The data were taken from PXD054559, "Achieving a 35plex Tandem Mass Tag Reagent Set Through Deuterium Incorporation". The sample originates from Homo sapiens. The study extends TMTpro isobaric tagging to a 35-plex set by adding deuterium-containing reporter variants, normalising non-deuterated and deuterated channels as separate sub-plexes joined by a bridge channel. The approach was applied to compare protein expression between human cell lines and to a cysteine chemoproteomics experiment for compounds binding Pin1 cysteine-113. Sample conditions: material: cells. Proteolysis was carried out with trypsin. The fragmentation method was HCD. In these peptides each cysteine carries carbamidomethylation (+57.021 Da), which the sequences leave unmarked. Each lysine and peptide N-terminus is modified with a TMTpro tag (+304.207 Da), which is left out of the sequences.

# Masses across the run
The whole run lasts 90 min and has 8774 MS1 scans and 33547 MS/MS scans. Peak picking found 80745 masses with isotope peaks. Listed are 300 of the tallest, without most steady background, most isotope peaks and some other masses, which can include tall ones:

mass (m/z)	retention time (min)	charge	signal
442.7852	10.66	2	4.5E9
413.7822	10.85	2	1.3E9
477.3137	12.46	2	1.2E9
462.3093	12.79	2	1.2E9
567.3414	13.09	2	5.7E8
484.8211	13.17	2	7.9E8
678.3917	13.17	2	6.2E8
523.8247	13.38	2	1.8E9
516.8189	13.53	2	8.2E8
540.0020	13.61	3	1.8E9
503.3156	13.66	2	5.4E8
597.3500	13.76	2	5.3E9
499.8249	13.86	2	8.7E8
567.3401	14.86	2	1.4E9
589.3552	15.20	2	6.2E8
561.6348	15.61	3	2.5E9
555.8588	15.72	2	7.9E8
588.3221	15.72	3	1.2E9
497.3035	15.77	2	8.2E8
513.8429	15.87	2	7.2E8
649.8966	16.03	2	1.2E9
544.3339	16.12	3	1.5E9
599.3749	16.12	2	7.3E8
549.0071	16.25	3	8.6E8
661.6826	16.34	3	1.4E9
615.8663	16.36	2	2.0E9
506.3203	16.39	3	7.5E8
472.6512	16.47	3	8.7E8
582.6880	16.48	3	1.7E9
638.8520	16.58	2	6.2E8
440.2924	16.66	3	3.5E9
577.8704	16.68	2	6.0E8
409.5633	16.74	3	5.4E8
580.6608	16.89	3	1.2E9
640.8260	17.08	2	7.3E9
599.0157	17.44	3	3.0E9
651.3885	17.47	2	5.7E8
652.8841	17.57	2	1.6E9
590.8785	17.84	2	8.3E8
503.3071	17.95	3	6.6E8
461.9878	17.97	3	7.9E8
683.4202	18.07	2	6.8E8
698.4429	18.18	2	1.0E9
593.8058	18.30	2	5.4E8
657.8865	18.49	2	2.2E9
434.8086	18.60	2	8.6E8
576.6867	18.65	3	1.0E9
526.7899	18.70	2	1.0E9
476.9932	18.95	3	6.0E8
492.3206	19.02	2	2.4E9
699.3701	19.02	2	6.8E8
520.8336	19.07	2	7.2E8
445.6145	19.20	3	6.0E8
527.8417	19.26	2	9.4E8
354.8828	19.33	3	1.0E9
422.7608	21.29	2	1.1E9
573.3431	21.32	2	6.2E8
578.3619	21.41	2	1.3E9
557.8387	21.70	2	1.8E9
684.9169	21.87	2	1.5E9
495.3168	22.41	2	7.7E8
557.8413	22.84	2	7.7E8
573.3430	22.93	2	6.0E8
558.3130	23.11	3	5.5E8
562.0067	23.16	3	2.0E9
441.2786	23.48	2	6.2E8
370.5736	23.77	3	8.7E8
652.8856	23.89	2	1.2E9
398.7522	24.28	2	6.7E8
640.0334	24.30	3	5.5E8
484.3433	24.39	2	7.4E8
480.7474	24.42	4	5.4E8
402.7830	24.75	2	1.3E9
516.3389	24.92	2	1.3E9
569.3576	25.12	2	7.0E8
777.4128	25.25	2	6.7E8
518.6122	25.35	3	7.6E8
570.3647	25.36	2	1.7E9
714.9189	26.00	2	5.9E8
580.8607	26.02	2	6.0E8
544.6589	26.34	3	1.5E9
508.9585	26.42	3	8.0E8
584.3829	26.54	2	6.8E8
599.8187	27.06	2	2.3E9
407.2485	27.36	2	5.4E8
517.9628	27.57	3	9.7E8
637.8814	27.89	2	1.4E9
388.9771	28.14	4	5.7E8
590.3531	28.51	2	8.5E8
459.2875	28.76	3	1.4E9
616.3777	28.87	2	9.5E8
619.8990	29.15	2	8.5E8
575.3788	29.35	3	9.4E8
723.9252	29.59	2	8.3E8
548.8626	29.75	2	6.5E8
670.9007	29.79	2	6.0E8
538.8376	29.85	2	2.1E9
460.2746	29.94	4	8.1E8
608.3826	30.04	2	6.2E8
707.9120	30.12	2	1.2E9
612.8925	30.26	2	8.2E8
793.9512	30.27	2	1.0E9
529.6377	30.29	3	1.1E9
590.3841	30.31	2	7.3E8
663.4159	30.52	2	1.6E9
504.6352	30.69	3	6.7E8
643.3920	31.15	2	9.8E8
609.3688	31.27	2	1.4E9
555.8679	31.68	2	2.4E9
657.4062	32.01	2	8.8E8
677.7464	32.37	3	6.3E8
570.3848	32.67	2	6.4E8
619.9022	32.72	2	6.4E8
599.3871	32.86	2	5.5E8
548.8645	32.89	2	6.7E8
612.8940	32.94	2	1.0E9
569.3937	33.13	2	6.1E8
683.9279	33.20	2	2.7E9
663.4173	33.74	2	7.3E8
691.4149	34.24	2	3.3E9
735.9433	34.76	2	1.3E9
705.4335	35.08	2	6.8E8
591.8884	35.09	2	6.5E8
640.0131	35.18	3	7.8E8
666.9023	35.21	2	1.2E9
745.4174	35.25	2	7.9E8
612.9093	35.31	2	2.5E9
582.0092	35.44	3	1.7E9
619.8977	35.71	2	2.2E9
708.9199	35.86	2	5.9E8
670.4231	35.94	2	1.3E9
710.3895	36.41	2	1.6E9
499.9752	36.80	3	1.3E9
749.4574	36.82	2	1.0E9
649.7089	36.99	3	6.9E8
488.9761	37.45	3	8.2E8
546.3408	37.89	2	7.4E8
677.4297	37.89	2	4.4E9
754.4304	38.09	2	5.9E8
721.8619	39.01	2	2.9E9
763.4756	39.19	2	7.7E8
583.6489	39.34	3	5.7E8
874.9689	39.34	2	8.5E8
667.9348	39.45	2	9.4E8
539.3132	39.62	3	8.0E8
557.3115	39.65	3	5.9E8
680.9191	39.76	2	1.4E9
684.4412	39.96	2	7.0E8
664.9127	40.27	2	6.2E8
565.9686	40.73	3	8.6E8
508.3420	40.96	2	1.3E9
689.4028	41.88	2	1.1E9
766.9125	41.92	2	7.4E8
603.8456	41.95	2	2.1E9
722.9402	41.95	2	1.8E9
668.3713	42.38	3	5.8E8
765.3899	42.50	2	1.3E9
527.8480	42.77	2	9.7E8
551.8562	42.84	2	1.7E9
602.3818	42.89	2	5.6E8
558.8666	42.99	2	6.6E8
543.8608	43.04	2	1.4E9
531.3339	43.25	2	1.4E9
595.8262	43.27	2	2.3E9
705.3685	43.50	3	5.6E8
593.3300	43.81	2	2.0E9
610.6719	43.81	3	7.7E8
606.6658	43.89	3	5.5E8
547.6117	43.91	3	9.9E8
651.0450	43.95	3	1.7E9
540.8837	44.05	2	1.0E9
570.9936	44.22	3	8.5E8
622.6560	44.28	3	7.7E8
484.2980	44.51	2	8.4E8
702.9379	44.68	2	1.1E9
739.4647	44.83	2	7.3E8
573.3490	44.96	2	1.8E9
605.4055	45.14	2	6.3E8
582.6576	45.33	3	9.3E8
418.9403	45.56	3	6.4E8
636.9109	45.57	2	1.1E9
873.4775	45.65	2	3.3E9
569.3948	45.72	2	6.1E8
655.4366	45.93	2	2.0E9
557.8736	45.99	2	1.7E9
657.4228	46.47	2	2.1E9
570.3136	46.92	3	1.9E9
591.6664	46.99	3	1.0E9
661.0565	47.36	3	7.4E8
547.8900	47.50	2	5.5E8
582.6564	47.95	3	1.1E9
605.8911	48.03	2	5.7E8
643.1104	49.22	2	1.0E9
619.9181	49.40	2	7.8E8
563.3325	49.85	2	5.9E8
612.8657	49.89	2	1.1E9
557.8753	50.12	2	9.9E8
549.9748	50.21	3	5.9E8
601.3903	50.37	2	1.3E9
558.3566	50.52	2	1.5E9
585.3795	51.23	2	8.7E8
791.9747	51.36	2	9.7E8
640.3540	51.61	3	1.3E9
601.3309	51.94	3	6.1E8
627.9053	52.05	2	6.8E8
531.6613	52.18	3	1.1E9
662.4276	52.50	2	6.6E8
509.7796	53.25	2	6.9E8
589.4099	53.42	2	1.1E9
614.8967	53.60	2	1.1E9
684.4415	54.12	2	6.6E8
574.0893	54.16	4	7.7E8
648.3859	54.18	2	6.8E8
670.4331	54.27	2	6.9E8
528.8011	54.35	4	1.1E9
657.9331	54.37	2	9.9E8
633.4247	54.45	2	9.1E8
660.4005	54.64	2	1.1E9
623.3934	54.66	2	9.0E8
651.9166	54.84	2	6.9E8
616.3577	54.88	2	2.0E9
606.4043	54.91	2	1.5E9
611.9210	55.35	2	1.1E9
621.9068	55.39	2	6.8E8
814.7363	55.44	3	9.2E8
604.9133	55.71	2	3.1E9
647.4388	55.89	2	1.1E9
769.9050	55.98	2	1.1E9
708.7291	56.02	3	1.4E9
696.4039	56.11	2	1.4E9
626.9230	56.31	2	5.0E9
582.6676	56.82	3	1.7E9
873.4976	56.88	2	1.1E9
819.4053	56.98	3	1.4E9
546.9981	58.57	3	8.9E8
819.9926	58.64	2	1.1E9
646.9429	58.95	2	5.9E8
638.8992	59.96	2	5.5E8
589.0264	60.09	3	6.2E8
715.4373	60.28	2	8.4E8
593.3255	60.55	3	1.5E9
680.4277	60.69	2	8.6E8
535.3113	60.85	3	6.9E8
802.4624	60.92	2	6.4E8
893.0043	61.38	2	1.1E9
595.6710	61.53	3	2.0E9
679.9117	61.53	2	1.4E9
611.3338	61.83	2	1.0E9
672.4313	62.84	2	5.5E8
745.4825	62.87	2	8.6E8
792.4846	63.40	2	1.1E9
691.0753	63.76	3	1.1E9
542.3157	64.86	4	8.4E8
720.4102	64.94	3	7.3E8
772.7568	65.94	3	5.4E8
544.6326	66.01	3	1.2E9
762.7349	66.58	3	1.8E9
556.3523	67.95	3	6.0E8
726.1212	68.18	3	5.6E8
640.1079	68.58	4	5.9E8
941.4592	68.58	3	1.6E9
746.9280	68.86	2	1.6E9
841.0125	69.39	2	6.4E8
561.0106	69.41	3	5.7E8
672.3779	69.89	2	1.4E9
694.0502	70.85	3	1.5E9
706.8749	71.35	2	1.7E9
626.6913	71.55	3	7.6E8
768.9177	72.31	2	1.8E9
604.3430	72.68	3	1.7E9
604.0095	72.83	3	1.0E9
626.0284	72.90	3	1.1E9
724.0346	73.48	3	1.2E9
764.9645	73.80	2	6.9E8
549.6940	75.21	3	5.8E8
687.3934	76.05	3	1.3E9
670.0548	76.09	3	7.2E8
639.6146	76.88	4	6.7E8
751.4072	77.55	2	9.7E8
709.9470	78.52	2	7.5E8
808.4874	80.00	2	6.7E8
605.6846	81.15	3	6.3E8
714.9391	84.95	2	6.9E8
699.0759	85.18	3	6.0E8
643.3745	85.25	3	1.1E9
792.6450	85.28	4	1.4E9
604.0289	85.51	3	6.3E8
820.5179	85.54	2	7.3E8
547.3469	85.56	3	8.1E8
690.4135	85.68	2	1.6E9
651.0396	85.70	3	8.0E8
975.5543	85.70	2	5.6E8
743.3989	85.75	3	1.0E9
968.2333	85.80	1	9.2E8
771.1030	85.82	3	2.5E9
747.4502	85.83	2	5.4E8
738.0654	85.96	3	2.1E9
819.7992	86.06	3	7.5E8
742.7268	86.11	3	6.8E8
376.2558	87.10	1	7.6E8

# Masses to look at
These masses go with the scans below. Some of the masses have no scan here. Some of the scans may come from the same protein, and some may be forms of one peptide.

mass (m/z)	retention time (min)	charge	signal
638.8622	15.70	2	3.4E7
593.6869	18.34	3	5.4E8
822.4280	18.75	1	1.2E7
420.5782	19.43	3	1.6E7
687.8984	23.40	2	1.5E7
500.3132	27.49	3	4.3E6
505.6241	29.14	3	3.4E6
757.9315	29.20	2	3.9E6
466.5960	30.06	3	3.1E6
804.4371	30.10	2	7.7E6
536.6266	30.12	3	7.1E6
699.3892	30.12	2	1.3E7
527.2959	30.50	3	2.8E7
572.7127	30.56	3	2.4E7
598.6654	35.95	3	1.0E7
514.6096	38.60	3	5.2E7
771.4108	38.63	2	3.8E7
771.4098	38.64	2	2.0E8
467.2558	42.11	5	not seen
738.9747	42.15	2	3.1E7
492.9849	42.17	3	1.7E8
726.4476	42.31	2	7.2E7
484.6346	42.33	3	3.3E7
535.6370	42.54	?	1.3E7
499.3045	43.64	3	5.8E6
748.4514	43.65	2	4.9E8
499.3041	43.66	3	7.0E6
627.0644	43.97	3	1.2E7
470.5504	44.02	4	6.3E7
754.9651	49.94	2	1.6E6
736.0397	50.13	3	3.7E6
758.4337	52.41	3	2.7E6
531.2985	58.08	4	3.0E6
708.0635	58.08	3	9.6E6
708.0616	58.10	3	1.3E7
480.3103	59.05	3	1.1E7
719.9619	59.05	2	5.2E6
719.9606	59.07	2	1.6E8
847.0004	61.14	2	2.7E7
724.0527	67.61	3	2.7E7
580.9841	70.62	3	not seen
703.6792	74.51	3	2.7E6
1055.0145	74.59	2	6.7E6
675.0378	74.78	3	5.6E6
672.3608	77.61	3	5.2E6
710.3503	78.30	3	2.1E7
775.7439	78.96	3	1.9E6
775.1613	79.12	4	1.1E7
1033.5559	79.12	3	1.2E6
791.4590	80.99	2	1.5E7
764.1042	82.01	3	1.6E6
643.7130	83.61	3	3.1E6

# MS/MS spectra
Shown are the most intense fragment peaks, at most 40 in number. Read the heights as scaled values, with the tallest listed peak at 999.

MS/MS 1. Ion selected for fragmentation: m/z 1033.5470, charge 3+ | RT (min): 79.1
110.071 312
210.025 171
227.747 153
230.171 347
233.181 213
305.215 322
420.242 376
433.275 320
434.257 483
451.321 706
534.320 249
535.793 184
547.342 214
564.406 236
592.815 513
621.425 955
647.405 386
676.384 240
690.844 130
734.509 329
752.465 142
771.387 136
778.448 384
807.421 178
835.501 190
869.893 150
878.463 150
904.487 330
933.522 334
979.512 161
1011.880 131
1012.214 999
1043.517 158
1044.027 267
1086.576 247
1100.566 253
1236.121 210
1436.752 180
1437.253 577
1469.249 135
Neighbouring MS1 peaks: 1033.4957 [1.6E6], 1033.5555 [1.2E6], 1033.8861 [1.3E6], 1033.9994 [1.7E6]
Ions assigned: 305.215: whole tag; 434.257: b1; 451.321: y1; 547.342: b2; 564.406: y2; 621.425: y3; 676.384: b3; 752.465: y4; 807.421: b4; 835.501: y5-CH4SO; 878.463: b5; 1011.880: parent-CH4SO(3+); 1012.214: parent-CH4SO(3+) M+1
Plausible peptides: {"EIEMASEERPPAQALEIM[+15.9949]MGLK with an M+1 precursor": "medium, 80%", "EIEMASEERPPAQ[+0.9840]ALEIM[+15.9949]MGLK": "very low, 10%"}

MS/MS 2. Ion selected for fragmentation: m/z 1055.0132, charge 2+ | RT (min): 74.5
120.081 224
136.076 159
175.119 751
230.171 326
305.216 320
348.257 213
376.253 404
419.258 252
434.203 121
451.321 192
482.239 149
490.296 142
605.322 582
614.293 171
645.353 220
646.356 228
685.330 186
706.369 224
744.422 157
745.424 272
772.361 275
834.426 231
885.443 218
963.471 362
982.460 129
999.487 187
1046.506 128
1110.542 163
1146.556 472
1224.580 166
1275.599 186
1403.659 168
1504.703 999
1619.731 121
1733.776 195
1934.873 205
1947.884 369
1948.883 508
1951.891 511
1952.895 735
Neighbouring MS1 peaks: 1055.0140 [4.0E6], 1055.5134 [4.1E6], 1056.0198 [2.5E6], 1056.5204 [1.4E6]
Ions assigned: 120.081: imm F; 136.076: imm Y; 175.119: y1; 305.216: whole tag; 348.257: a1; 376.253: b1; 434.203: y3-NH3; 490.296: b2; 605.322: b3; 614.293: y4; 685.330: y5; 706.369: b4; 772.361: y6; 834.426: b5; 885.443: y7; 963.471: b6; 982.460: y8-NH3; 999.487: y8; 1046.506: parent-NH3(2+); 1110.542: b7; 1146.556: y9; 1224.580: b8; 1275.599: y10; 1403.659: y11; 1504.703: y12; 1619.731: y13; 1733.776: y14
Plausible peptides: {"ANDTQEFNLSAYFER": "high, 99%"}

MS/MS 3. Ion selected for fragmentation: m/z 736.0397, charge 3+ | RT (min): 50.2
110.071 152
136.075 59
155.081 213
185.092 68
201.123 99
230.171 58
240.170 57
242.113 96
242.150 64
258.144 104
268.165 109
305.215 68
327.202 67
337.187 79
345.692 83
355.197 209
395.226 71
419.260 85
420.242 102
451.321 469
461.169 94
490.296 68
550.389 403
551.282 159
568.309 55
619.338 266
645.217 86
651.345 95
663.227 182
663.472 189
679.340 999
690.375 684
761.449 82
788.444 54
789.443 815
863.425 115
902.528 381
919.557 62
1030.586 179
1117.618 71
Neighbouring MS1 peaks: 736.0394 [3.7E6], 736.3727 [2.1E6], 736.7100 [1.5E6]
Ions assigned: 305.215: whole tag; 420.242: b1; 451.321: y1; 461.169: internal-PSM[+15.9949]E; 550.389: y2; 551.282: b2; 651.345: a3; 663.227: internal-PSM[+15.9949]ESD; 663.472: y3; 679.340: b3; 863.425: b5
Plausible peptides: {"DMQPSM[+15.9949]ESDMALVK": "low, 55%", "DMQPSMESDM[+15.9949]ALVK": "low, 45%"}

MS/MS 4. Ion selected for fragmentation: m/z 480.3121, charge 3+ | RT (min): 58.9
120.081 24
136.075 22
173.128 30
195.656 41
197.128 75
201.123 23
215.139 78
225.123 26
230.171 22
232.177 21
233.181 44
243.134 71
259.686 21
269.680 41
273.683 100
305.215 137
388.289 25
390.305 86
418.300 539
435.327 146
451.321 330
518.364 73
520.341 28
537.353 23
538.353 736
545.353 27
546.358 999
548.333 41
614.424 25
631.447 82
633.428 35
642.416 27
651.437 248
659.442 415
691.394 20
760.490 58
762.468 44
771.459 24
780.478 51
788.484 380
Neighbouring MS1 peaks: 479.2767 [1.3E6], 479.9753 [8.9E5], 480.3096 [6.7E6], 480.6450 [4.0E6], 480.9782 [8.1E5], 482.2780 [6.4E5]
Ions assigned: 173.128: internal-LS-CO; 201.123: internal-LS; 215.139: internal-LE-CO; 225.123: internal-LE-H2O; 243.134: internal-LE; 269.680: y2(2+); 305.215: whole tag; 390.305: a1; 418.300: b1; 451.321: y1; 518.364: a2; 520.341: y2-H2O; 538.353: y2; 546.358: b2; 631.447: a3; 633.428: y3-H2O; 642.416: b3-NH3; 651.437: y3; 659.442: b3; 760.490: a4; 762.468: y4-H2O; 771.459: b4-NH3; 780.478: y4; 788.484: b4
Plausible peptides: {"LQLELSK": "fairly high, 90%"}

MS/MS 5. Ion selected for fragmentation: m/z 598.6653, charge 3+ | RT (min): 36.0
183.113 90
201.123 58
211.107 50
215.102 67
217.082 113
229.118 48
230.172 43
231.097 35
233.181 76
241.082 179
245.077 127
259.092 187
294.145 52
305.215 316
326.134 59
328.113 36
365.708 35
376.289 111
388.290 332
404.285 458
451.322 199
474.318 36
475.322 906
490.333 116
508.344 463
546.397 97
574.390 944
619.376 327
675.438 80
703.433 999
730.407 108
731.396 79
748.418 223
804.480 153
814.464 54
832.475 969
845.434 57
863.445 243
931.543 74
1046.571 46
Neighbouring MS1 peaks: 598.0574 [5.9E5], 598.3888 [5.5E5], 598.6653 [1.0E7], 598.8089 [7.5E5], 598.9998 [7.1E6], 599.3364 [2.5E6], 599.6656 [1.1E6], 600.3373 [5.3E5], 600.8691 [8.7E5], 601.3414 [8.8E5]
Ions assigned: 201.123: internal-VE-CO; 211.107: internal-VE-H2O; 215.102: internal-VD; 217.082: internal-DE-CO; 229.118: internal-VE; 231.097: internal-EE-CO; 241.082: internal-EE[-18.0106]; 245.077: internal-DE; 259.092: internal-EE; 305.215: whole tag; 365.708: y4-H2O(2+); 376.289: a1; 404.285: b1; 451.322: y1; 475.322: b2; 490.333: y2-H2O; 508.344: y2; 546.397: a3; 574.390: b3; 619.376: y3; 675.438: a4; 703.433: b4; 730.407: y4-H2O; 731.396: y4-NH3; 748.418: y4; 804.480: a5; 814.464: b5-H2O; 832.475: b5; 845.434: y5-H2O; 863.445: y5; 931.543: b6; 1046.571: b7
Plausible peptides: {"VAVEEVDEE[-18.0106]GK": "medium, 70%", "VAVEEVDE[-18.0106]EGK": "very low, 20%"}

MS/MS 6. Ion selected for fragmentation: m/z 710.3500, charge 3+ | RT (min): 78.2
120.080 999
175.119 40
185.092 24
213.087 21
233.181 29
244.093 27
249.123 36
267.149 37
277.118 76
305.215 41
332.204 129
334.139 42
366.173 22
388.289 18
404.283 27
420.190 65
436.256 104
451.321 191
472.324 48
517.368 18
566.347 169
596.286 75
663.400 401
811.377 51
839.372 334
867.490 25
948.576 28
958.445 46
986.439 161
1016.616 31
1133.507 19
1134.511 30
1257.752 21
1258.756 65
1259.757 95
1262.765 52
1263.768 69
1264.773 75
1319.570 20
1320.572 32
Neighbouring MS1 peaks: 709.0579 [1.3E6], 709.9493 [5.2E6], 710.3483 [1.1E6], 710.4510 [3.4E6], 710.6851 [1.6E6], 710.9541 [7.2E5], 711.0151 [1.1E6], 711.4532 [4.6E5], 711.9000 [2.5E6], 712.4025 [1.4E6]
Ions assigned: 120.080: imm F; 185.092: internal-PD-CO; 213.087: internal-PD; 244.093: internal-NE; 249.123: internal-EF-CO; 277.118: internal-EF; 305.215: whole tag; 332.204: y3(2+); 334.139: internal-FEG; 436.256: b1; 451.321: y1; 566.347: y2; 596.286: b2; 663.400: y3; 811.377: a4; 839.372: b4; 867.490: y5; 958.445: a5; 986.439: b5; 1133.507: b6; 1319.570: b8; 1320.572: b8 M+1
Plausible peptides: {"MCNEFFEGFPDK": "high, 99%"}

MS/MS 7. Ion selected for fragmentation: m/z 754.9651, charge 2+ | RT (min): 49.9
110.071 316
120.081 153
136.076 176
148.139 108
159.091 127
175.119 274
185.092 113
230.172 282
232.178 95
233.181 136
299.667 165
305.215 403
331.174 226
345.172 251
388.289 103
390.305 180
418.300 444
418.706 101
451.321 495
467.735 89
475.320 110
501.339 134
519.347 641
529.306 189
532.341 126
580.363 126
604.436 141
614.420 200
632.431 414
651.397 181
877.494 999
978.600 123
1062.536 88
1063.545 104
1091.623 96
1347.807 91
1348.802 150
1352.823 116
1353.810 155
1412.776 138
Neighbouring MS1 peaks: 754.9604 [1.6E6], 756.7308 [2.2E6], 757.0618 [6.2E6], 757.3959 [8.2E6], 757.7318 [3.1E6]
Ions assigned: 305.215: whole tag; 390.305: a1; 418.300: b1; 451.321: y1; 501.339: b2-H2O; 519.347: b2; 580.363: y2; 604.436: a3; 614.420: b3-H2O; 632.431: b3; 651.397: y3; 877.494: y5; 1091.623: y7
Plausible peptides: {"LTIPEAEK": "high, 99%"}

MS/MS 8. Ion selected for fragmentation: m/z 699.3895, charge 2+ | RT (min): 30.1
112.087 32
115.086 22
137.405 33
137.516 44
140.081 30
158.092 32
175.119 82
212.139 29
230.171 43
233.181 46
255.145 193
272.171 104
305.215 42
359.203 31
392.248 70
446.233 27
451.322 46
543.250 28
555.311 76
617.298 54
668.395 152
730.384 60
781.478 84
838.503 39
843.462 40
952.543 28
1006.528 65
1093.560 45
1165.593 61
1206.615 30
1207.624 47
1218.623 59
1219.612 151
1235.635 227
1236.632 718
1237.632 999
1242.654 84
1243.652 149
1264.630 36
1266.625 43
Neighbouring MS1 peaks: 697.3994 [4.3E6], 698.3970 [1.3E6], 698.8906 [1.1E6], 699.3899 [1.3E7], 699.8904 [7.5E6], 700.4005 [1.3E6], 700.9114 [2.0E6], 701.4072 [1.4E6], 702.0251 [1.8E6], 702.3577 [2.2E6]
Ions assigned: 112.087: imm R-NH3; 158.092: y1-NH3; 175.119: y1; 255.145: y2-NH3; 272.171: y2; 305.215: whole tag; 359.203: y3; 392.248: b1; 446.233: y4; 543.250: y5-NH3; 555.311: b2; 617.298: y6; 668.395: b3; 730.384: y7; 781.478: b4; 838.503: b5; 843.462: y8; 952.543: b6; 1006.528: y9; 1206.615: b9-NH3
Plausible peptides: {"SYLLGNSSPR": "high, 99%"}

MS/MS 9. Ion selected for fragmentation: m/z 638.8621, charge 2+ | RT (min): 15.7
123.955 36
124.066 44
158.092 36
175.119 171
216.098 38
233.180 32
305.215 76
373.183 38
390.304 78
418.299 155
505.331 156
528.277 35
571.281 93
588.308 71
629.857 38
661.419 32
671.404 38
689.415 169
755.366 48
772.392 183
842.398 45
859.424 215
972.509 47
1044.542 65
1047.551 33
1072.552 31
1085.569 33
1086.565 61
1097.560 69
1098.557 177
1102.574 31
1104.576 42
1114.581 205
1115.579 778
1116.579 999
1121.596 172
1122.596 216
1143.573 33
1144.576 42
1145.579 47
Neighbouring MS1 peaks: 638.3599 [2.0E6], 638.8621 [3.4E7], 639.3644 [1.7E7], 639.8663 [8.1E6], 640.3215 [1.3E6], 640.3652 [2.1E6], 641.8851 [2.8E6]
Ions assigned: 158.092: y1-NH3; 175.119: y1; 305.215: whole tag; 373.183: y3-NH3; 390.304: a1; 418.299: b1; 505.331: b2; 571.281: y5-NH3; 588.308: y5; 629.857: parent-H2O(2+); 661.419: a4; 671.404: b4-H2O; 689.415: b4; 755.366: y7-NH3; 772.392: y7; 842.398: y8-NH3; 859.424: y8; 1085.569: b8-NH3
Plausible peptides: {"LSPSPTSQR": "high, 99%"}

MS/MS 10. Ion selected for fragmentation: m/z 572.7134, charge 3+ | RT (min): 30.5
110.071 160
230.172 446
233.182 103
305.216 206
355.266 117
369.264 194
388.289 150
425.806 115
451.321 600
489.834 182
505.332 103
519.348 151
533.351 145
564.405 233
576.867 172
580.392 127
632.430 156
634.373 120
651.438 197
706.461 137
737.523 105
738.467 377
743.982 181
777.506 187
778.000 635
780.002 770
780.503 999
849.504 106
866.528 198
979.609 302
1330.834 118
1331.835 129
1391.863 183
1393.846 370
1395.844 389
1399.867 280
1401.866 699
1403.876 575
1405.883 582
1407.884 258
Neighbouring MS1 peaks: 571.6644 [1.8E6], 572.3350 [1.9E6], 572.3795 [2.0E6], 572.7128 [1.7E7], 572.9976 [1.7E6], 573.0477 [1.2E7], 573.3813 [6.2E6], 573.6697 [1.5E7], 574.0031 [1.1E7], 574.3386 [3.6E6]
Ions assigned: 305.216: whole tag; 369.264: b1(2+); 425.806: b2(2+); 451.321: y1; 489.834: b3(2+); 533.351: b4(2+); 564.405: y2; 576.867: b5(2+); 651.438: y3; 737.523: b1; 738.467: y4; 849.504: y5-NH3; 866.528: y5; 979.609: y6
Plausible peptides: {"KLQSSLK": "high, 99%"}

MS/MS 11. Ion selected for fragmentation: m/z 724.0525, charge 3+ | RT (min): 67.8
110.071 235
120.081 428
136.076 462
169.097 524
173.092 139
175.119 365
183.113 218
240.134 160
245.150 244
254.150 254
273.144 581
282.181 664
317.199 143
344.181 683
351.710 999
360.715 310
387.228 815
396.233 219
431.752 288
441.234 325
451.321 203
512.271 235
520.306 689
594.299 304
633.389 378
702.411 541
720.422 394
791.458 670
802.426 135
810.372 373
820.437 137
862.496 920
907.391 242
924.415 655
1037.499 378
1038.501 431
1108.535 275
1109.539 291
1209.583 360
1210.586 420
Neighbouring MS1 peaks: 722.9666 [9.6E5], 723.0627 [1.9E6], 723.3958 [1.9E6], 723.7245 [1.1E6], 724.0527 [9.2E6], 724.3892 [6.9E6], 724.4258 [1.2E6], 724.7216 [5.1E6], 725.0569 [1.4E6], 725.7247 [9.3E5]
Ions assigned: 120.081: imm F; 173.092: internal-TA; 175.119: y1; 520.306: b2; 594.299: y5; 633.389: b3; 702.411: b4-H2O; 720.422: b4; 791.458: b5; 810.372: y7; 862.496: b6; 907.391: y8-NH3; 924.415: y8; 1037.499: y9; 1038.501: y9 M+1; 1108.535: y10; 1109.539: y10 M+1; 1209.583: y11; 1210.586: y11 M+1
Plausible peptides: {"SQLSAAVTALNSESNFAR": "high, 99%"}

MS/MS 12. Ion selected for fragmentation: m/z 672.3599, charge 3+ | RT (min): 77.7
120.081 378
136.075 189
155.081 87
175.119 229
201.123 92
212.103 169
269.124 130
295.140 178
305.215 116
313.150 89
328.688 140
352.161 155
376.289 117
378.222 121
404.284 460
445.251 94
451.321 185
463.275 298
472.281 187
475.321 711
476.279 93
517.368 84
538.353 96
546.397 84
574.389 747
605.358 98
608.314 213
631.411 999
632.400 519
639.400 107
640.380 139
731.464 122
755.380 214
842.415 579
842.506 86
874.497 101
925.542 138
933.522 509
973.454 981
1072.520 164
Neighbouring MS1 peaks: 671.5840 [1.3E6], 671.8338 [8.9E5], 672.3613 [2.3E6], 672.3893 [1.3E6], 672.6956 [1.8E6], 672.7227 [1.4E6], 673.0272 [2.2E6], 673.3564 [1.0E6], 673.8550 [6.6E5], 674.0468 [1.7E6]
Ions assigned: 120.081: imm F; 136.075: imm Y; 155.081: internal-GP; 175.119: y1; 201.123: internal-TV; 212.103: internal-PN; 269.124: internal-GPN; 295.140: internal-PNT-H2O; 305.215: whole tag; 313.150: internal-PNT; 376.289: a1; 404.284: b1; 445.251: y4; 475.321: b2; 546.397: a3; 574.389: b3; 608.314: y5; 631.411: b4; 755.380: y6; 842.415: y7; 842.506: b6; 925.542: b7-H2O; 973.454: y8; 1072.520: y9
Plausible peptides: {"VAVGPNTVMSFYNGVR": "high, 99%"}

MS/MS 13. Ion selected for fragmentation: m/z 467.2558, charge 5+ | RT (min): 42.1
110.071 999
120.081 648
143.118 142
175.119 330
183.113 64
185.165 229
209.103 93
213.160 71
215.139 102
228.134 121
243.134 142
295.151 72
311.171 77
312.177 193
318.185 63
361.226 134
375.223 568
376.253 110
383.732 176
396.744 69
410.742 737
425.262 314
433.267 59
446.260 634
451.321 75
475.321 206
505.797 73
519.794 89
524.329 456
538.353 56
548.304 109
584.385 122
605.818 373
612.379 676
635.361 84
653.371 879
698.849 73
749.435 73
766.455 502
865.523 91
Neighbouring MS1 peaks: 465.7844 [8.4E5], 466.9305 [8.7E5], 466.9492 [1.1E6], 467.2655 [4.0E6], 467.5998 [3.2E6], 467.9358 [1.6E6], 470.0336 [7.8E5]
Ions assigned: 110.071: imm H; 120.081: imm F; 175.119: y1; 185.165: internal-VI-CO; 209.103: internal-HA; 213.160: internal-VI; 215.139: internal-IE-CO; 228.134: internal-GAV; 243.134: internal-IE; 295.151: y2-NH3; 312.177: y2; 318.185: y5-H2O(2+); 375.223: b4(2+); 376.253: b1; 383.732: y6(2+); 410.742: b5(2+); 425.262: y3; 433.267: y7(2+); 446.260: b6(2+); 475.321: b2; 519.794: b7(2+); 524.329: y4; 548.304: b8(2+); 584.385: a3; 605.818: b9(2+); 612.379: b3; 635.361: y5-H2O; 653.371: y5; 698.849: b11(2+); 749.435: b4; 766.455: y6; 865.523: y7
Plausible peptides: {"AVHHAAFGDEGAVIEVLHR": "high, 99%"}

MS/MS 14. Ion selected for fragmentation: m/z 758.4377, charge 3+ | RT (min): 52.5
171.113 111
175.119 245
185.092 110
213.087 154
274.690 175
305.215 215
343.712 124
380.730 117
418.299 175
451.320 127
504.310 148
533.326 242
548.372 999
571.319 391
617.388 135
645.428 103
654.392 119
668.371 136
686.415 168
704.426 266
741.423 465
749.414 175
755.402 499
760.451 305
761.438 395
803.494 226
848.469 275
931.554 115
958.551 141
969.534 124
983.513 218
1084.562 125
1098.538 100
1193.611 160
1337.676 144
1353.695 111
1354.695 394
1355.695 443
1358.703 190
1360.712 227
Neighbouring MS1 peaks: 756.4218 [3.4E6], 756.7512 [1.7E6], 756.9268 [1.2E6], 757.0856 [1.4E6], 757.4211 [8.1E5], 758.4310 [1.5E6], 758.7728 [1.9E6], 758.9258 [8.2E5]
Ions assigned: 274.690: y2(2+); 305.215: whole tag; 380.730: y4(2+); 451.320: y1; 504.310: b2; 548.372: y2; 617.388: b3; 686.415: b4-H2O; 704.426: b4; 760.451: y4; 803.494: b5; 931.554: b6; 958.551: y6
Plausible peptides: {"AQLSVQTSPVPTPDPK": "high, 99%"}

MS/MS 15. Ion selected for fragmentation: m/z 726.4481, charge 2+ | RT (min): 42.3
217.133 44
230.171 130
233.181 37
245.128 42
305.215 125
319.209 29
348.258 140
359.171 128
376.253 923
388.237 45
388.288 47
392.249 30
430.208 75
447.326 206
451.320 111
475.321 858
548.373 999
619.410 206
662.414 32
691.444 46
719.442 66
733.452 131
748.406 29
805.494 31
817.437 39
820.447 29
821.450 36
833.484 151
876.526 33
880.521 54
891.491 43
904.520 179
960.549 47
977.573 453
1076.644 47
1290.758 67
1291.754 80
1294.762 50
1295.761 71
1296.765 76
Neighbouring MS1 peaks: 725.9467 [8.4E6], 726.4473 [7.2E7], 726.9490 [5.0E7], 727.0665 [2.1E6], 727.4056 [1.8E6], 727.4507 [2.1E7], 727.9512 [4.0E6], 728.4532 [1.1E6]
Ions assigned: 217.133: internal-PF-CO; 245.128: internal-PF; 305.215: whole tag; 348.258: a1; 359.171: internal-PFN; 376.253: b1; 430.208: internal-PFNA; 447.326: a2; 451.320: y1; 475.321: b2; 548.373: y2; 619.410: y3; 691.444: a4; 719.442: b4; 733.452: y4; 805.494: a5; 833.484: b5; 876.526: a6; 880.521: y5; 904.520: b6; 960.549: y6-NH3; 977.573: y6; 1076.644: y7
Plausible peptides: {"AVPFNAPK": "high, 99%"}

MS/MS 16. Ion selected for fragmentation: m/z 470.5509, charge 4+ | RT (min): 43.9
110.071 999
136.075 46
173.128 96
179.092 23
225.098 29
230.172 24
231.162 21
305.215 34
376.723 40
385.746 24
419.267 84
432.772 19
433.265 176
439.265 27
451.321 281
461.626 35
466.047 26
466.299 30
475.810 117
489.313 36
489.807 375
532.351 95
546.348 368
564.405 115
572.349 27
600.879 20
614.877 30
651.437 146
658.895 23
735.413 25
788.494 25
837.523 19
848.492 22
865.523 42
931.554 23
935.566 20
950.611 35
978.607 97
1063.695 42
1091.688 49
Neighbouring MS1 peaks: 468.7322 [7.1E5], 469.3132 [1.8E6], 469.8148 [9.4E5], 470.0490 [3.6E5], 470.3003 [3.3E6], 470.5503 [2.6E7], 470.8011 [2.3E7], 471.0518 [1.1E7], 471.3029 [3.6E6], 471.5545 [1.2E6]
Ions assigned: 110.071: imm H; 136.075: imm Y; 225.098: internal-HS; 231.162: b1(2+); 305.215: whole tag; 376.723: b3(2+); 385.746: y4-H2O(2+); 433.265: b4(2+); 439.265: b8(3+); 451.321: y1; 466.047: parent-H2O(4+); 466.299: parent-NH3(4+); 489.807: b5(2+); 546.348: b6(2+); 564.405: y2; 572.349: b2-NH3; 614.877: b7(2+); 651.437: y3; 735.413: b3-NH3; 788.494: y4; 837.523: a4; 848.492: b4-NH3; 865.523: b4; 950.611: a5; 978.607: b5; 1063.695: a6; 1091.688: b6
Plausible peptides: {"RQYLLLHSLK": "high, 99%"}

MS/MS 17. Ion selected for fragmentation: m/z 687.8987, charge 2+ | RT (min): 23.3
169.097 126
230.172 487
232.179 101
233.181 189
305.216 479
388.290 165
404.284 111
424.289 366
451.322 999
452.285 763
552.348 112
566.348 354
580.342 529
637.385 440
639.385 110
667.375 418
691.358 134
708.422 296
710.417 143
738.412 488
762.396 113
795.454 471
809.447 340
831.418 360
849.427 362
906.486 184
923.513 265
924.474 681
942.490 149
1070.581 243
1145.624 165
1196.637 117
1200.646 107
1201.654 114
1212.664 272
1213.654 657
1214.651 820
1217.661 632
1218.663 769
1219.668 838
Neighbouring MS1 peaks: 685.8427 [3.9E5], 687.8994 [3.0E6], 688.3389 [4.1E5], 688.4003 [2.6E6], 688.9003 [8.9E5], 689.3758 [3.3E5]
Ions assigned: 305.216: whole tag; 424.289: a1; 451.322: y1; 452.285: b1; 552.348: a2; 566.348: y2; 580.342: b2; 637.385: y3; 639.385: a3; 667.375: b3; 708.422: y4; 710.417: a4; 738.412: b4; 795.454: y5; 809.447: b5; 906.486: y6-NH3; 923.513: y6; 924.474: b6
Plausible peptides: {"FQSAADK": "high, 99%"}

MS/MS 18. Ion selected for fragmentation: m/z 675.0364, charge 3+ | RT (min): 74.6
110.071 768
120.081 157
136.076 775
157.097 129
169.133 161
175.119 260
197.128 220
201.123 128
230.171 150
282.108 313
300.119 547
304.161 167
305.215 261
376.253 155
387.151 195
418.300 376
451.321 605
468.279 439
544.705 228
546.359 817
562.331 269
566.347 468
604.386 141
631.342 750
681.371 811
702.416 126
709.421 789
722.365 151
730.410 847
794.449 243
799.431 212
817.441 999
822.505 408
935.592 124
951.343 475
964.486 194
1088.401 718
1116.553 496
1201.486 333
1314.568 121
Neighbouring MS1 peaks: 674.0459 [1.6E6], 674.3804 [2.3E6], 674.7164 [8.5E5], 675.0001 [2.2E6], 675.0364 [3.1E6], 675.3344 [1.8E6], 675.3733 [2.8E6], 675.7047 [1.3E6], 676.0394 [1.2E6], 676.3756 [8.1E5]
Ions assigned: 136.076: imm Y; 282.108: internal-PSD-H2O; 300.119: internal-PSD; 305.215: whole tag; 387.151: internal-SPSD; 451.321: y1; 468.279: b1; 566.347: y2; 631.342: b2; 681.371: y3; 702.416: a3; 730.410: b3; 799.431: b4-H2O; 817.441: b4; 1116.553: b7
Plausible peptides: {"YYVSPSDLLDDK": "high, 99%"}

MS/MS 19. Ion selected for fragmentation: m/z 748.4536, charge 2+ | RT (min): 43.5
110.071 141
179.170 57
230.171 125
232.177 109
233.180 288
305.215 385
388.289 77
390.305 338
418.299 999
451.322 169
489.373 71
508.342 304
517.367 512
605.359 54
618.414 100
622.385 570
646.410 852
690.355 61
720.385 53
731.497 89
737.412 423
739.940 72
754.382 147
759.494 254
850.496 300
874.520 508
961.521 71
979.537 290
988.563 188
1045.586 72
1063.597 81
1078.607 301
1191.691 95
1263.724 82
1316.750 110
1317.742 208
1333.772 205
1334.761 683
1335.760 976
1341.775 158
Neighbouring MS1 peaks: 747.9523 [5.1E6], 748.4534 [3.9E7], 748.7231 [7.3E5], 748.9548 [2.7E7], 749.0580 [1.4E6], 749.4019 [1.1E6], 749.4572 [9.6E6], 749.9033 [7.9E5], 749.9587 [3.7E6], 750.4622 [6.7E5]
Ions assigned: 305.215: whole tag; 390.305: a1; 418.299: b1; 451.322: y1; 489.373: a2; 508.342: y2; 517.367: b2; 605.359: y3-NH3; 618.414: a3; 622.385: y3; 646.410: b3; 720.385: y4-NH3; 731.497: a4; 737.412: y4; 739.940: parent-NH3(2+); 759.494: b4; 850.496: y5; 874.520: b5; 961.521: y6-H2O; 979.537: y6; 988.563: b6; 1045.586: b7; 1078.607: y7
Plausible peptides: {"LVEIDNGK": "high, 99%"}

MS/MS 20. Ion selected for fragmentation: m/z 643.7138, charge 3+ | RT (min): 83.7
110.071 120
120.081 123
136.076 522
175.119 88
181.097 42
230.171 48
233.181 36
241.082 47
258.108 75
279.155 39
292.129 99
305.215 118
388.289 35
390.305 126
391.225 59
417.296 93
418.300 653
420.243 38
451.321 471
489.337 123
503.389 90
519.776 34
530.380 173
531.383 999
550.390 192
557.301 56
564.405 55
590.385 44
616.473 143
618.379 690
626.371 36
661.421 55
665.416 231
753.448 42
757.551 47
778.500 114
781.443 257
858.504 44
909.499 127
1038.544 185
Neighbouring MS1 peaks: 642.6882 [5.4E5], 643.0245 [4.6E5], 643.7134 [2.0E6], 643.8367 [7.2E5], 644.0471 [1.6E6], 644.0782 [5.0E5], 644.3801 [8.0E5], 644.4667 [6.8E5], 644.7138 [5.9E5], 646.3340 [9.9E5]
Ions assigned: 136.076: imm Y; 258.108: internal-QE; 292.129: internal-YQ; 305.215: whole tag; 390.305: a1; 418.300: b1; 451.321: y1; 489.337: b2; 550.390: y2; 590.385: a3; 618.379: b3; 665.416: y3; 753.448: a4; 778.500: y4; 781.443: b4; 909.499: b5; 1038.544: b6
Plausible peptides: {"LAEYQELLDVK": "high, 99%"}

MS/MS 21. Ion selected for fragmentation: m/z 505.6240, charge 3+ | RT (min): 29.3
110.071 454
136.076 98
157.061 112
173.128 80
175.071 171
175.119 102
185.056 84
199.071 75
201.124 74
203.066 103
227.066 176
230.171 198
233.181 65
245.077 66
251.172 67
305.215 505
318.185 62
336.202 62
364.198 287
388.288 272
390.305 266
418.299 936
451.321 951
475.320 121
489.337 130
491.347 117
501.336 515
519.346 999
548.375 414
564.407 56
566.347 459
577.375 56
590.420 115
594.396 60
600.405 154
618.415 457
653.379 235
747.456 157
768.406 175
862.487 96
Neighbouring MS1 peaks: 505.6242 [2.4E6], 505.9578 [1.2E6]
Ions assigned: 173.128: internal-TV-CO; 175.071: internal-DS-CO; 185.056: internal-DS-H2O; 201.124: internal-TV; 203.066: internal-DS; 227.066: internal-ED-H2O; 245.077: internal-ED; 305.215: whole tag; 318.185: y3-H2O(2+); 390.305: a1; 418.299: b1; 451.321: y1; 491.347: a2; 501.336: b2-H2O; 519.346: b2; 566.347: y2; 590.420: a3; 600.405: b3-H2O; 618.415: b3; 653.379: y3; 747.456: b4; 768.406: y4; 862.487: b5
Plausible peptides: {"ITVEDSDK": "high, 99%"}

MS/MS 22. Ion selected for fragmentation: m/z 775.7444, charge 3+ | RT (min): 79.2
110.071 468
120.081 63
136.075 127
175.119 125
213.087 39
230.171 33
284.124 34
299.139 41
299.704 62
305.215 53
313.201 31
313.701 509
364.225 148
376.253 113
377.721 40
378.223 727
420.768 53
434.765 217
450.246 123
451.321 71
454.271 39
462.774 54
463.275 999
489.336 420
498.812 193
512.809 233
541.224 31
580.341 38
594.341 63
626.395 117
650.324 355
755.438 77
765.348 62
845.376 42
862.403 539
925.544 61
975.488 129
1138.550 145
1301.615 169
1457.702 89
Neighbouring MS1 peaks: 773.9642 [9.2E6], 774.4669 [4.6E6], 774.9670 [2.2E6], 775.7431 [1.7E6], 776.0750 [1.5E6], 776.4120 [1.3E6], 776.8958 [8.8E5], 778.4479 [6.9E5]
Ions assigned: 110.071: imm H; 120.081: imm F; 136.075: imm Y; 175.119: y1; 213.087: internal-PD; 284.124: internal-PDA; 305.215: whole tag; 313.701: b3(2+); 376.253: b1; 378.223: b4(2+); 434.765: b5(2+); 450.246: y4; 454.271: b6-H2O(2+); 463.275: b6(2+); 489.336: b2; 512.809: b7(2+); 541.224: internal-PDAEGA; 594.341: b8(2+); 626.395: b3; 650.324: y6; 755.438: b4; 765.348: y7; 845.376: y8-NH3; 862.403: y8; 925.544: b6; 975.488: y9; 1138.550: y10; 1301.615: y11; 1457.702: y13
Plausible peptides: {"ALHELGVYYLPDAEGAFR": "high, 99%"}

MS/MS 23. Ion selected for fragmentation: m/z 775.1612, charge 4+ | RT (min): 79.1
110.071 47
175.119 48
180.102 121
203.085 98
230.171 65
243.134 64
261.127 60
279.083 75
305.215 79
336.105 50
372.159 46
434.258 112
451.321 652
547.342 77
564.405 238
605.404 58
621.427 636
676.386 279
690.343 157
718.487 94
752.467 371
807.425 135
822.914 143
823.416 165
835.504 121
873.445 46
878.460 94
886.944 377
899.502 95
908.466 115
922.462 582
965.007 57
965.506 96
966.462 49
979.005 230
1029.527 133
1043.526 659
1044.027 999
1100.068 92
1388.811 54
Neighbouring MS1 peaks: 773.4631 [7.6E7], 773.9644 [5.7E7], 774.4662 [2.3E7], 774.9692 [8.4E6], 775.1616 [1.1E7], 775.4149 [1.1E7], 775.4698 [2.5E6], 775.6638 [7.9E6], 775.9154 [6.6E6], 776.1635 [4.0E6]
Ions assigned: 203.085: internal-MA; 243.134: internal-IE; 261.127: internal-IM[+15.9949]; 279.083: internal-M[+15.9949]M; 305.215: whole tag; 336.105: internal-M[+15.9949]MG; 434.258: b1; 451.321: y1; 547.342: b2; 564.405: y2; 621.427: y3; 676.386: b3; 690.343: b9(2+); 752.467: y4; 807.425: b4; 822.914: b12(2+); 823.416: b12(2+) M+1; 835.504: y5-CH4SO; 878.460: b5; 886.944: b13(2+); 899.502: y5; 922.462: b14(2+); 979.005: b15(2+); 1043.526: b16(2+); 1044.027: b16(2+) M+1; 1100.068: b17(2+)
Plausible peptides: {"EIEMASEERPPAQALEIM[+15.9949]MGLK": "high, 98%"}

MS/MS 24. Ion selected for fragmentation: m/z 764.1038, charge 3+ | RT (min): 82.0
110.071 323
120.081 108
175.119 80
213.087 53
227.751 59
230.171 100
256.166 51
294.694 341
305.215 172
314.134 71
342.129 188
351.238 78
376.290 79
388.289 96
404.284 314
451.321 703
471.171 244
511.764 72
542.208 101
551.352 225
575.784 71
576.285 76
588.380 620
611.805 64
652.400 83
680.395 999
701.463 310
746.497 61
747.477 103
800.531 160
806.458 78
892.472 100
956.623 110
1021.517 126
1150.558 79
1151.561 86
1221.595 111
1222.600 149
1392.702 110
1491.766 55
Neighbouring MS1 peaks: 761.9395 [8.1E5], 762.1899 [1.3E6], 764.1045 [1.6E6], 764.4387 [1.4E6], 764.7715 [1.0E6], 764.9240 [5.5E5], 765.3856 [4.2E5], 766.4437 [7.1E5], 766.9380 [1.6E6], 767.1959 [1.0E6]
Ions assigned: 110.071: imm H; 120.081: imm F; 213.087: internal-PN[+0.9840]; 256.166: internal-GVV; 294.694: y2(2+); 305.215: whole tag; 342.129: internal-EPN[+0.9840]; 351.238: y3(2+); 376.290: a1; 404.284: b1; 451.321: y1; 471.171: internal-EPN[+0.9840]E; 542.208: internal-PN[+0.9840]EEA; 551.352: b2; 588.380: y2; 652.400: a3; 680.395: b3; 701.463: y3; 800.531: y4; 892.472: b5; 956.623: y6; 1021.517: b6; 1150.558: b7; 1151.561: b7 M+1; 1221.595: b8; 1222.600: b8 M+1
Plausible peptides: {"VFEPN[+0.9840]EEALGVVLHK": "fairly high, 95%"}

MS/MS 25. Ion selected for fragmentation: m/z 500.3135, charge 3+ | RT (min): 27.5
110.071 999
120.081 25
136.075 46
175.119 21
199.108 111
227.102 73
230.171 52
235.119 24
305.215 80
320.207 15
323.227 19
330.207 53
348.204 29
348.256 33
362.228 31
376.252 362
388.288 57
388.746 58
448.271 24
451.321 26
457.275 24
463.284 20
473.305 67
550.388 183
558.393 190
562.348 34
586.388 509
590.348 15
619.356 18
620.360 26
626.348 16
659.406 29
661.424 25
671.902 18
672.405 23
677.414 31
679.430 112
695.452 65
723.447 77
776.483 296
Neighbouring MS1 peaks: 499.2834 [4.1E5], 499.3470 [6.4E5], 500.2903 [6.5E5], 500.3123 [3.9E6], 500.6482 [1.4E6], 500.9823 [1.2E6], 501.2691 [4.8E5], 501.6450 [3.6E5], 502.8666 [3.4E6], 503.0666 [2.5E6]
Ions assigned: 110.071: imm H; 199.108: internal-PE-CO; 227.102: internal-PE; 235.119: internal-HP; 305.215: whole tag; 348.204: internal-PLH; 348.256: a1; 362.228: b4(2+); 376.252: b1; 388.746: y4(2+); 448.271: y5-H2O(2+); 457.275: y5(2+); 473.305: b2; 550.388: y2; 558.393: a3; 562.348: y7(2+); 586.388: b3; 659.406: internal-PEK; 661.424: y3-H2O; 679.430: y3; 695.452: a4; 723.447: b4; 776.483: y4
Plausible peptides: {"APLHPEKV": "high, 99%"}

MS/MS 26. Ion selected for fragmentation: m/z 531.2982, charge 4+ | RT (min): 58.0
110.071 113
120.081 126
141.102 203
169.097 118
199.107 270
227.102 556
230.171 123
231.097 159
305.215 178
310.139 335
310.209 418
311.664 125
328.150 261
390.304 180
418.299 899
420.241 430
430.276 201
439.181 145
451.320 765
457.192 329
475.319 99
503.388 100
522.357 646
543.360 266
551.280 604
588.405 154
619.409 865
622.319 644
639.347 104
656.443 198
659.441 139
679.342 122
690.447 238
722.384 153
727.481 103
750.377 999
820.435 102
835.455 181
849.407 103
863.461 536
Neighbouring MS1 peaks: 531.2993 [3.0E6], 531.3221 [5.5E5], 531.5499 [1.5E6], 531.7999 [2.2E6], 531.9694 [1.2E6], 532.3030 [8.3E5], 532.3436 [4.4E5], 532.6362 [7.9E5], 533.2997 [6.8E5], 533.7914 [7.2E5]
Ions assigned: 141.102: internal-AP-CO; 169.097: internal-AP; 199.107: internal-PE-CO; 227.102: internal-PE; 231.097: internal-ET; 305.215: whole tag; 310.139: internal-PET-H2O; 310.209: y3(2+); 328.150: internal-PET; 420.241: b1; 451.320: y1; 457.192: internal-PETE; 522.357: y2; 551.280: b2; 619.409: y3; 622.319: b3; 690.447: y4; 722.384: a4; 750.377: b4; 863.461: b5
Plausible peptides: {"DMAQLPETEIAPAK": "high, 99%"}

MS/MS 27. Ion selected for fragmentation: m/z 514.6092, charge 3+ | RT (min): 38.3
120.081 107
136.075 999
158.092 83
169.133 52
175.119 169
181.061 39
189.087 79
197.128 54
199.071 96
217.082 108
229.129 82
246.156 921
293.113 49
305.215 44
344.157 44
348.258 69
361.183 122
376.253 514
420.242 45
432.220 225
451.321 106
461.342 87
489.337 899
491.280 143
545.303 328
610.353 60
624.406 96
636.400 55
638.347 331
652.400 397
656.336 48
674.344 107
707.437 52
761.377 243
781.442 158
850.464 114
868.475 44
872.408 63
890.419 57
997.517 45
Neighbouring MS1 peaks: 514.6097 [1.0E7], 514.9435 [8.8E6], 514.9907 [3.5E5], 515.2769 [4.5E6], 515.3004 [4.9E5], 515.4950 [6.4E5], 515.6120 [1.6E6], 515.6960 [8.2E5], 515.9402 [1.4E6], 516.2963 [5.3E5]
Ions assigned: 136.075: imm Y; 158.092: y1-NH3; 175.119: y1; 189.087: internal-ES-CO; 199.071: internal-ES-H2O; 217.082: internal-ES; 229.129: y2-NH3; 246.156: y2; 293.113: internal-YE; 305.215: whole tag; 344.157: y3-NH3; 348.258: a1; 361.183: y3; 376.253: b1; 432.220: y4; 461.342: a2; 489.337: b2; 545.303: y5; 624.406: a3; 652.400: b3; 656.336: y6-H2O; 674.344: y6; 761.377: y7; 781.442: b4; 850.464: b5-H2O; 868.475: b5; 872.408: y8-H2O; 890.419: y8; 997.517: b6
Plausible peptides: {"ALYESELADAR": "high, 99%"}

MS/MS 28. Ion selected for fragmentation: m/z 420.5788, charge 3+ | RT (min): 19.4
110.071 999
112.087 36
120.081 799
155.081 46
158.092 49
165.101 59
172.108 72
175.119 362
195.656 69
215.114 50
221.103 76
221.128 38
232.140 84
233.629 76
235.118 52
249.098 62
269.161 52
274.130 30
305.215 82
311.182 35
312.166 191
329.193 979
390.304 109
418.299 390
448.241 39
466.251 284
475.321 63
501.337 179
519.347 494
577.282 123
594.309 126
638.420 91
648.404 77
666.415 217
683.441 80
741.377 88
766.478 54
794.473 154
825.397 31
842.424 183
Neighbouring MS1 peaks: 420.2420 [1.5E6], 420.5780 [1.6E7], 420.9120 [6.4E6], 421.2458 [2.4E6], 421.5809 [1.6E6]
Ions assigned: 110.071: imm H; 112.087: imm R-NH3; 120.081: imm F; 155.081: internal-PG; 158.092: y1-NH3; 165.101: y3(2+); 175.119: y1; 215.114: y2-NH3; 232.140: y2; 233.629: y4(2+); 235.118: internal-HP; 305.215: whole tag; 311.182: y3-H2O; 312.166: y3-NH3; 329.193: y3; 390.304: a1; 418.299: b1; 448.241: y4-H2O; 466.251: y4; 501.337: b2-H2O; 519.347: b2; 577.282: y5-NH3; 594.309: y5; 638.420: a3; 648.404: b3-H2O; 666.415: b3; 741.377: y6; 766.478: a4; 794.473: b4; 825.397: y7-NH3; 842.424: y7
Plausible peptides: {"ITFQHPGR": "high, 99%"}

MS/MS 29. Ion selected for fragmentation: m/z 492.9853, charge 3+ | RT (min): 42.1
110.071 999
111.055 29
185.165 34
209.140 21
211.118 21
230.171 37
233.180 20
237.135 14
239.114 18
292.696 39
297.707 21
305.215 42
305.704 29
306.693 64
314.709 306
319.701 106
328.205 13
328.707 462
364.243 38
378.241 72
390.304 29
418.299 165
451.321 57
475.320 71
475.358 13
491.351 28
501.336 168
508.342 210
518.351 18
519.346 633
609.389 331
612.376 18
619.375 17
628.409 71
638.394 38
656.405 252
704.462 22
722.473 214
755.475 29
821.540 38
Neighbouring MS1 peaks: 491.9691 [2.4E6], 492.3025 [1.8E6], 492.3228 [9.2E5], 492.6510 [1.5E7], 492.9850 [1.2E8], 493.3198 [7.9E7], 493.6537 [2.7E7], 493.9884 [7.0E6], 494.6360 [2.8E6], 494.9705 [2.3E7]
Ions assigned: 110.071: imm H; 209.140: internal-HV-CO; 211.118: internal-TH-CO; 237.135: internal-HV; 239.114: internal-TH; 305.215: whole tag; 319.701: b3-H2O(2+); 328.707: b3(2+); 378.241: b4(2+); 390.304: a1; 418.299: b1; 451.321: y1; 491.351: a2; 501.336: b2-H2O; 508.342: y2; 519.346: b2; 609.389: y3; 628.409: a3; 638.394: b3-H2O; 656.405: b3; 704.462: y4-H2O; 722.473: y4; 755.475: b4; 821.540: y5
Plausible peptides: {"LTHVLTGK": "high, 99%"}

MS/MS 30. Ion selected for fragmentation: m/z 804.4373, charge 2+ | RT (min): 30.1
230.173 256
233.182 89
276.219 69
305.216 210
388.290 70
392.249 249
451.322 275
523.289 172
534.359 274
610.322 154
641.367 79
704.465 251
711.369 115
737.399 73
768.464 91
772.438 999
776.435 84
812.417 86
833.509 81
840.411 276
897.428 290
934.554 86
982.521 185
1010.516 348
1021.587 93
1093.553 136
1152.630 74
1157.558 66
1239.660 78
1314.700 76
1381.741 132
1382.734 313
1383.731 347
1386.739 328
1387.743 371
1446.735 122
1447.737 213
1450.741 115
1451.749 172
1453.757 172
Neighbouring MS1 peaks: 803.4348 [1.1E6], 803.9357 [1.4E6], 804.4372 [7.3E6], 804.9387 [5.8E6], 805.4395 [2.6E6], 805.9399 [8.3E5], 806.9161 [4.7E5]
Ions assigned: 305.216: whole tag; 392.249: b1; 451.322: y1; 523.289: b2; 534.359: y2-CH4SO; 610.322: b3; 704.465: y4-CH4SO; 711.369: b4; 768.464: y4; 772.438: parent-CH4SO(2+); 812.417: a5; 833.509: y5-CH4SO; 840.411: b5; 897.428: b6; 934.554: y6-CH4SO; 982.521: a7; 1010.516: b7; 1021.587: y7-CH4SO; 1093.553: b8-CH4SO; 1152.630: y8-CH4SO; 1157.558: b8
Plausible peptides: {"SMSTEGLM[+15.9949]K": "high, 99%"}

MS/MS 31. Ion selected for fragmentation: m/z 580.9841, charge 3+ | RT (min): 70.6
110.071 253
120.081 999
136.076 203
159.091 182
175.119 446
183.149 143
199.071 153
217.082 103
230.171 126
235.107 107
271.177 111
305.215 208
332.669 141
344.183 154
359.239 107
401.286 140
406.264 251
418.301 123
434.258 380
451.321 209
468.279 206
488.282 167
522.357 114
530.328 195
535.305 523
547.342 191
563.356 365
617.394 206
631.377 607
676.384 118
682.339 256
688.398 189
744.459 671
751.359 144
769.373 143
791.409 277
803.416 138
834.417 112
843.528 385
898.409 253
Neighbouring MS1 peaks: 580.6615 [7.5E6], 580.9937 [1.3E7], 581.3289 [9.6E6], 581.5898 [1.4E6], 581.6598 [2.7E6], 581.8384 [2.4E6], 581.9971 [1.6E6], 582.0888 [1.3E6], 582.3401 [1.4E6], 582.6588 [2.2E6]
Ions assigned: 175.119: y1; 199.071: internal-SE-H2O; 217.082: internal-SE; 271.177: y2-NH3; 305.215: whole tag; 344.183: internal-LTE; 401.286: y3; 406.264: b1; 530.328: y4; 535.305: b2; 631.377: y5; 682.339: b3; 744.459: y6; 751.359: b4-H2O; 769.373: b4; 834.417: b5-CH4SO; 843.528: y7; 898.409: b5
Plausible peptides: {"TEM[+15.9949]SEVLTEILR": "high, 99%"}

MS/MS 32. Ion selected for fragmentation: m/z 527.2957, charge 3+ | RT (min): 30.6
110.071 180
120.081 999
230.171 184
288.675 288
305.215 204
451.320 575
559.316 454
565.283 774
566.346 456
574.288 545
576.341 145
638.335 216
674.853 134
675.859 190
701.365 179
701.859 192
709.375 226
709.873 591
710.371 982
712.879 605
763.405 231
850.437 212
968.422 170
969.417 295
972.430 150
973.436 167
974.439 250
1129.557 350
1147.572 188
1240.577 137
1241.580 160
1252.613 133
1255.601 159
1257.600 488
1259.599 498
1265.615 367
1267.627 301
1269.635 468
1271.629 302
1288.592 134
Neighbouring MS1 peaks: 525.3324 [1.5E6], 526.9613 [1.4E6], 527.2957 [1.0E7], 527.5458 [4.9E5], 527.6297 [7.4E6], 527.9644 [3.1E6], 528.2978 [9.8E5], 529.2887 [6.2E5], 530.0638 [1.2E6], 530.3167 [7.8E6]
Ions assigned: 120.081: imm F; 288.675: b2(2+); 305.215: whole tag; 451.320: y1; 559.316: b2-NH3; 565.283: b7(2+); 566.346: y2; 576.341: b2; 763.405: b4-NH3; 850.437: b5-NH3; 1129.557: b7
Plausible peptides: {"RDFGSFDK": "fairly high, 90%"}

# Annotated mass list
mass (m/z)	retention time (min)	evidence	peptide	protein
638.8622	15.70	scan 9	LSPSPTSQR	LMNA
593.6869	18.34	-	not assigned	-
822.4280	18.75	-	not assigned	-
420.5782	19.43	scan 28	ITFQHPGR	MED1
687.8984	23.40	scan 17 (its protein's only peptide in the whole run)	FQSAADK	MAX (rests on one peptide)
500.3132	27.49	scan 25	APLHPEKV	CLPB (or a close relative)
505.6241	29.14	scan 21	ITVEDSDK	CLPB (or a close relative)
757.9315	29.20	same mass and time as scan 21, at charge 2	ITVEDSDK	CLPB (or a close relative)
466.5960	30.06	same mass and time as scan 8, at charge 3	SYLLGNSSPR	LMNA
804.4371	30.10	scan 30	SMSTEGLM[+15.9949]K	CS
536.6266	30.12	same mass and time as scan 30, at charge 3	SMSTEGLM[+15.9949]K	CS
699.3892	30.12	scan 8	SYLLGNSSPR	LMNA
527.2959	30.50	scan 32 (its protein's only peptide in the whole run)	RDFGSFDK	SOD2 (rests on one peptide)
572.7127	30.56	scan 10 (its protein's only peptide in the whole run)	KLQSSLK	BTF3L4 (rests on one peptide)
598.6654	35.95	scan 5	VAVEEVDEE[-18.0106]GK (site uncertain)	LMNA
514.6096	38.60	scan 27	ALYESELADAR	LMNB2
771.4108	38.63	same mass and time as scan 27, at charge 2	ALYESELADAR	LMNB2
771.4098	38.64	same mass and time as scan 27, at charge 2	ALYESELADAR	LMNB2
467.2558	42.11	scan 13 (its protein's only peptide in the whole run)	AVHHAAFGDEGAVIEVLHR	MIB1 (rests on one peptide)
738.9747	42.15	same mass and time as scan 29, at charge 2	LTHVLTGK	SDF2L1
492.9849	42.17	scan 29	LTHVLTGK	SDF2L1
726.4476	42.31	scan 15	AVPFNAPK	CCDC124
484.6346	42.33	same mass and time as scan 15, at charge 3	AVPFNAPK	CCDC124
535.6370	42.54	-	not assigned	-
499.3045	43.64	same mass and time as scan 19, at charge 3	LVEIDNGK	LMNA
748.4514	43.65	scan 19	LVEIDNGK	LMNA
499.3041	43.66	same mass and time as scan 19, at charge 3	LVEIDNGK	LMNA
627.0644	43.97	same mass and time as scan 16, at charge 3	RQYLLLHSLK	CAND1
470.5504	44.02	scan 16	RQYLLLHSLK	CAND1
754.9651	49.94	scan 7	LTIPEAEK	CAND1
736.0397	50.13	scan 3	DMQPSM[+15.9949]ESDMALVK (site uncertain)	MAP4
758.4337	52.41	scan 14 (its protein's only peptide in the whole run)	AQLSVQTSPVPTPDPK	SYNJ1 (rests on one peptide)
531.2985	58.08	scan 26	DMAQLPETEIAPAK	MAP4
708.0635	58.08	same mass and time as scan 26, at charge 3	DMAQLPETEIAPAK	MAP4
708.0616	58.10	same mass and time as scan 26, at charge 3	DMAQLPETEIAPAK	MAP4
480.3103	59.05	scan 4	LQLELSK	LMNA (or a close relative)
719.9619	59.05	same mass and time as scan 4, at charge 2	LQLELSK	LMNA (or a close relative)
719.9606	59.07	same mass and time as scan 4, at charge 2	LQLELSK	LMNA (or a close relative)
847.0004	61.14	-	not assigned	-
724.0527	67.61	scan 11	SQLSAAVTALNSESNFAR	CS
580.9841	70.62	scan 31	TEM[+15.9949]SEVLTEILR	TIMM44
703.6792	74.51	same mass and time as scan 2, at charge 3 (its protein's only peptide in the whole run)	ANDTQEFNLSAYFER	DUSP3 (rests on one peptide)
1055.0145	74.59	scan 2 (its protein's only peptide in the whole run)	ANDTQEFNLSAYFER	DUSP3 (rests on one peptide)
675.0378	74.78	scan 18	YYVSPSDLLDDK	MED1
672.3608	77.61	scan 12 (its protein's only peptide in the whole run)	VAVGPNTVMSFYNGVR	SETD7 (rests on one peptide)
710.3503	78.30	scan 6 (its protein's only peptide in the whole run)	MCNEFFEGFPDK	S100A4 (rests on one peptide)
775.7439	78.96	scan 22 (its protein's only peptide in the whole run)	ALHELGVYYLPDAEGAFR	ERFE (rests on one peptide)
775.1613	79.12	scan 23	EIEMASEERPPAQALEIM[+15.9949]MGLK	MAP4
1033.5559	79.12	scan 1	EIEMASEERPPAQALEIM[+15.9949]MGLK with an M+1 precursor (uncertain)	MAP4
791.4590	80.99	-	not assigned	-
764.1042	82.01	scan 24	VFEPN[+0.9840]EEALGVVLHK	TIMM44
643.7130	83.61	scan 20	LAEYQELLDVK	LMNB2

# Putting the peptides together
- Scans 1, 3, 23 and 26: 3 peptides of Microtubule-associated protein 4 (MAP4, P27816). These scans cover residues 225-246, 291-304 and 477-490 of its 1152 residues.
- Scans 4, 5, 8, 9 and 19: 5 peptides of Prelamin-A/C (LMNA, P02545). These scans cover residues 102-108, 226-233, 389-397, 440-450 and 645-654 of its 664 residues. 1 of the peptides could also come from a close relative.
- Scans 7 and 16: 2 peptides of Cullin-associated NEDD8-dissociated protein 1 (CAND1, Q86VP6). These scans cover residues 905-914 and 1184-1191 of its 1230 residues.
- Scans 11 and 30: 2 peptides of Citrate synthase, mitochondrial (CS, O75390). These scans cover residues 166-183 and 451-459 of its 466 residues.
- Scans 18 and 28: 2 peptides of Mediator of RNA polymerase II transcription subunit 1 (MED1, Q15648). These scans cover residues 224-235 and 396-403 of its 1581 residues.
- Scans 20 and 27: 2 peptides of Lamin-B2 (LMNB2, Q03252). These scans cover residues 94-104 and 371-381 of its 620 residues.
- Scans 21 and 25: 2 peptides of Isoform 2 of Mitochondrial disaggregase (CLPB, Q9H078-2). These scans cover residues 621-628 and 666-673 of its 677 residues. Each could also come from a close relative.
- Scans 24 and 31: 2 peptides of Mitochondrial import inner membrane translocase subunit TIM44 (TIMM44, O43615). These scans cover residues 223-237 and 294-305 of its 452 residues.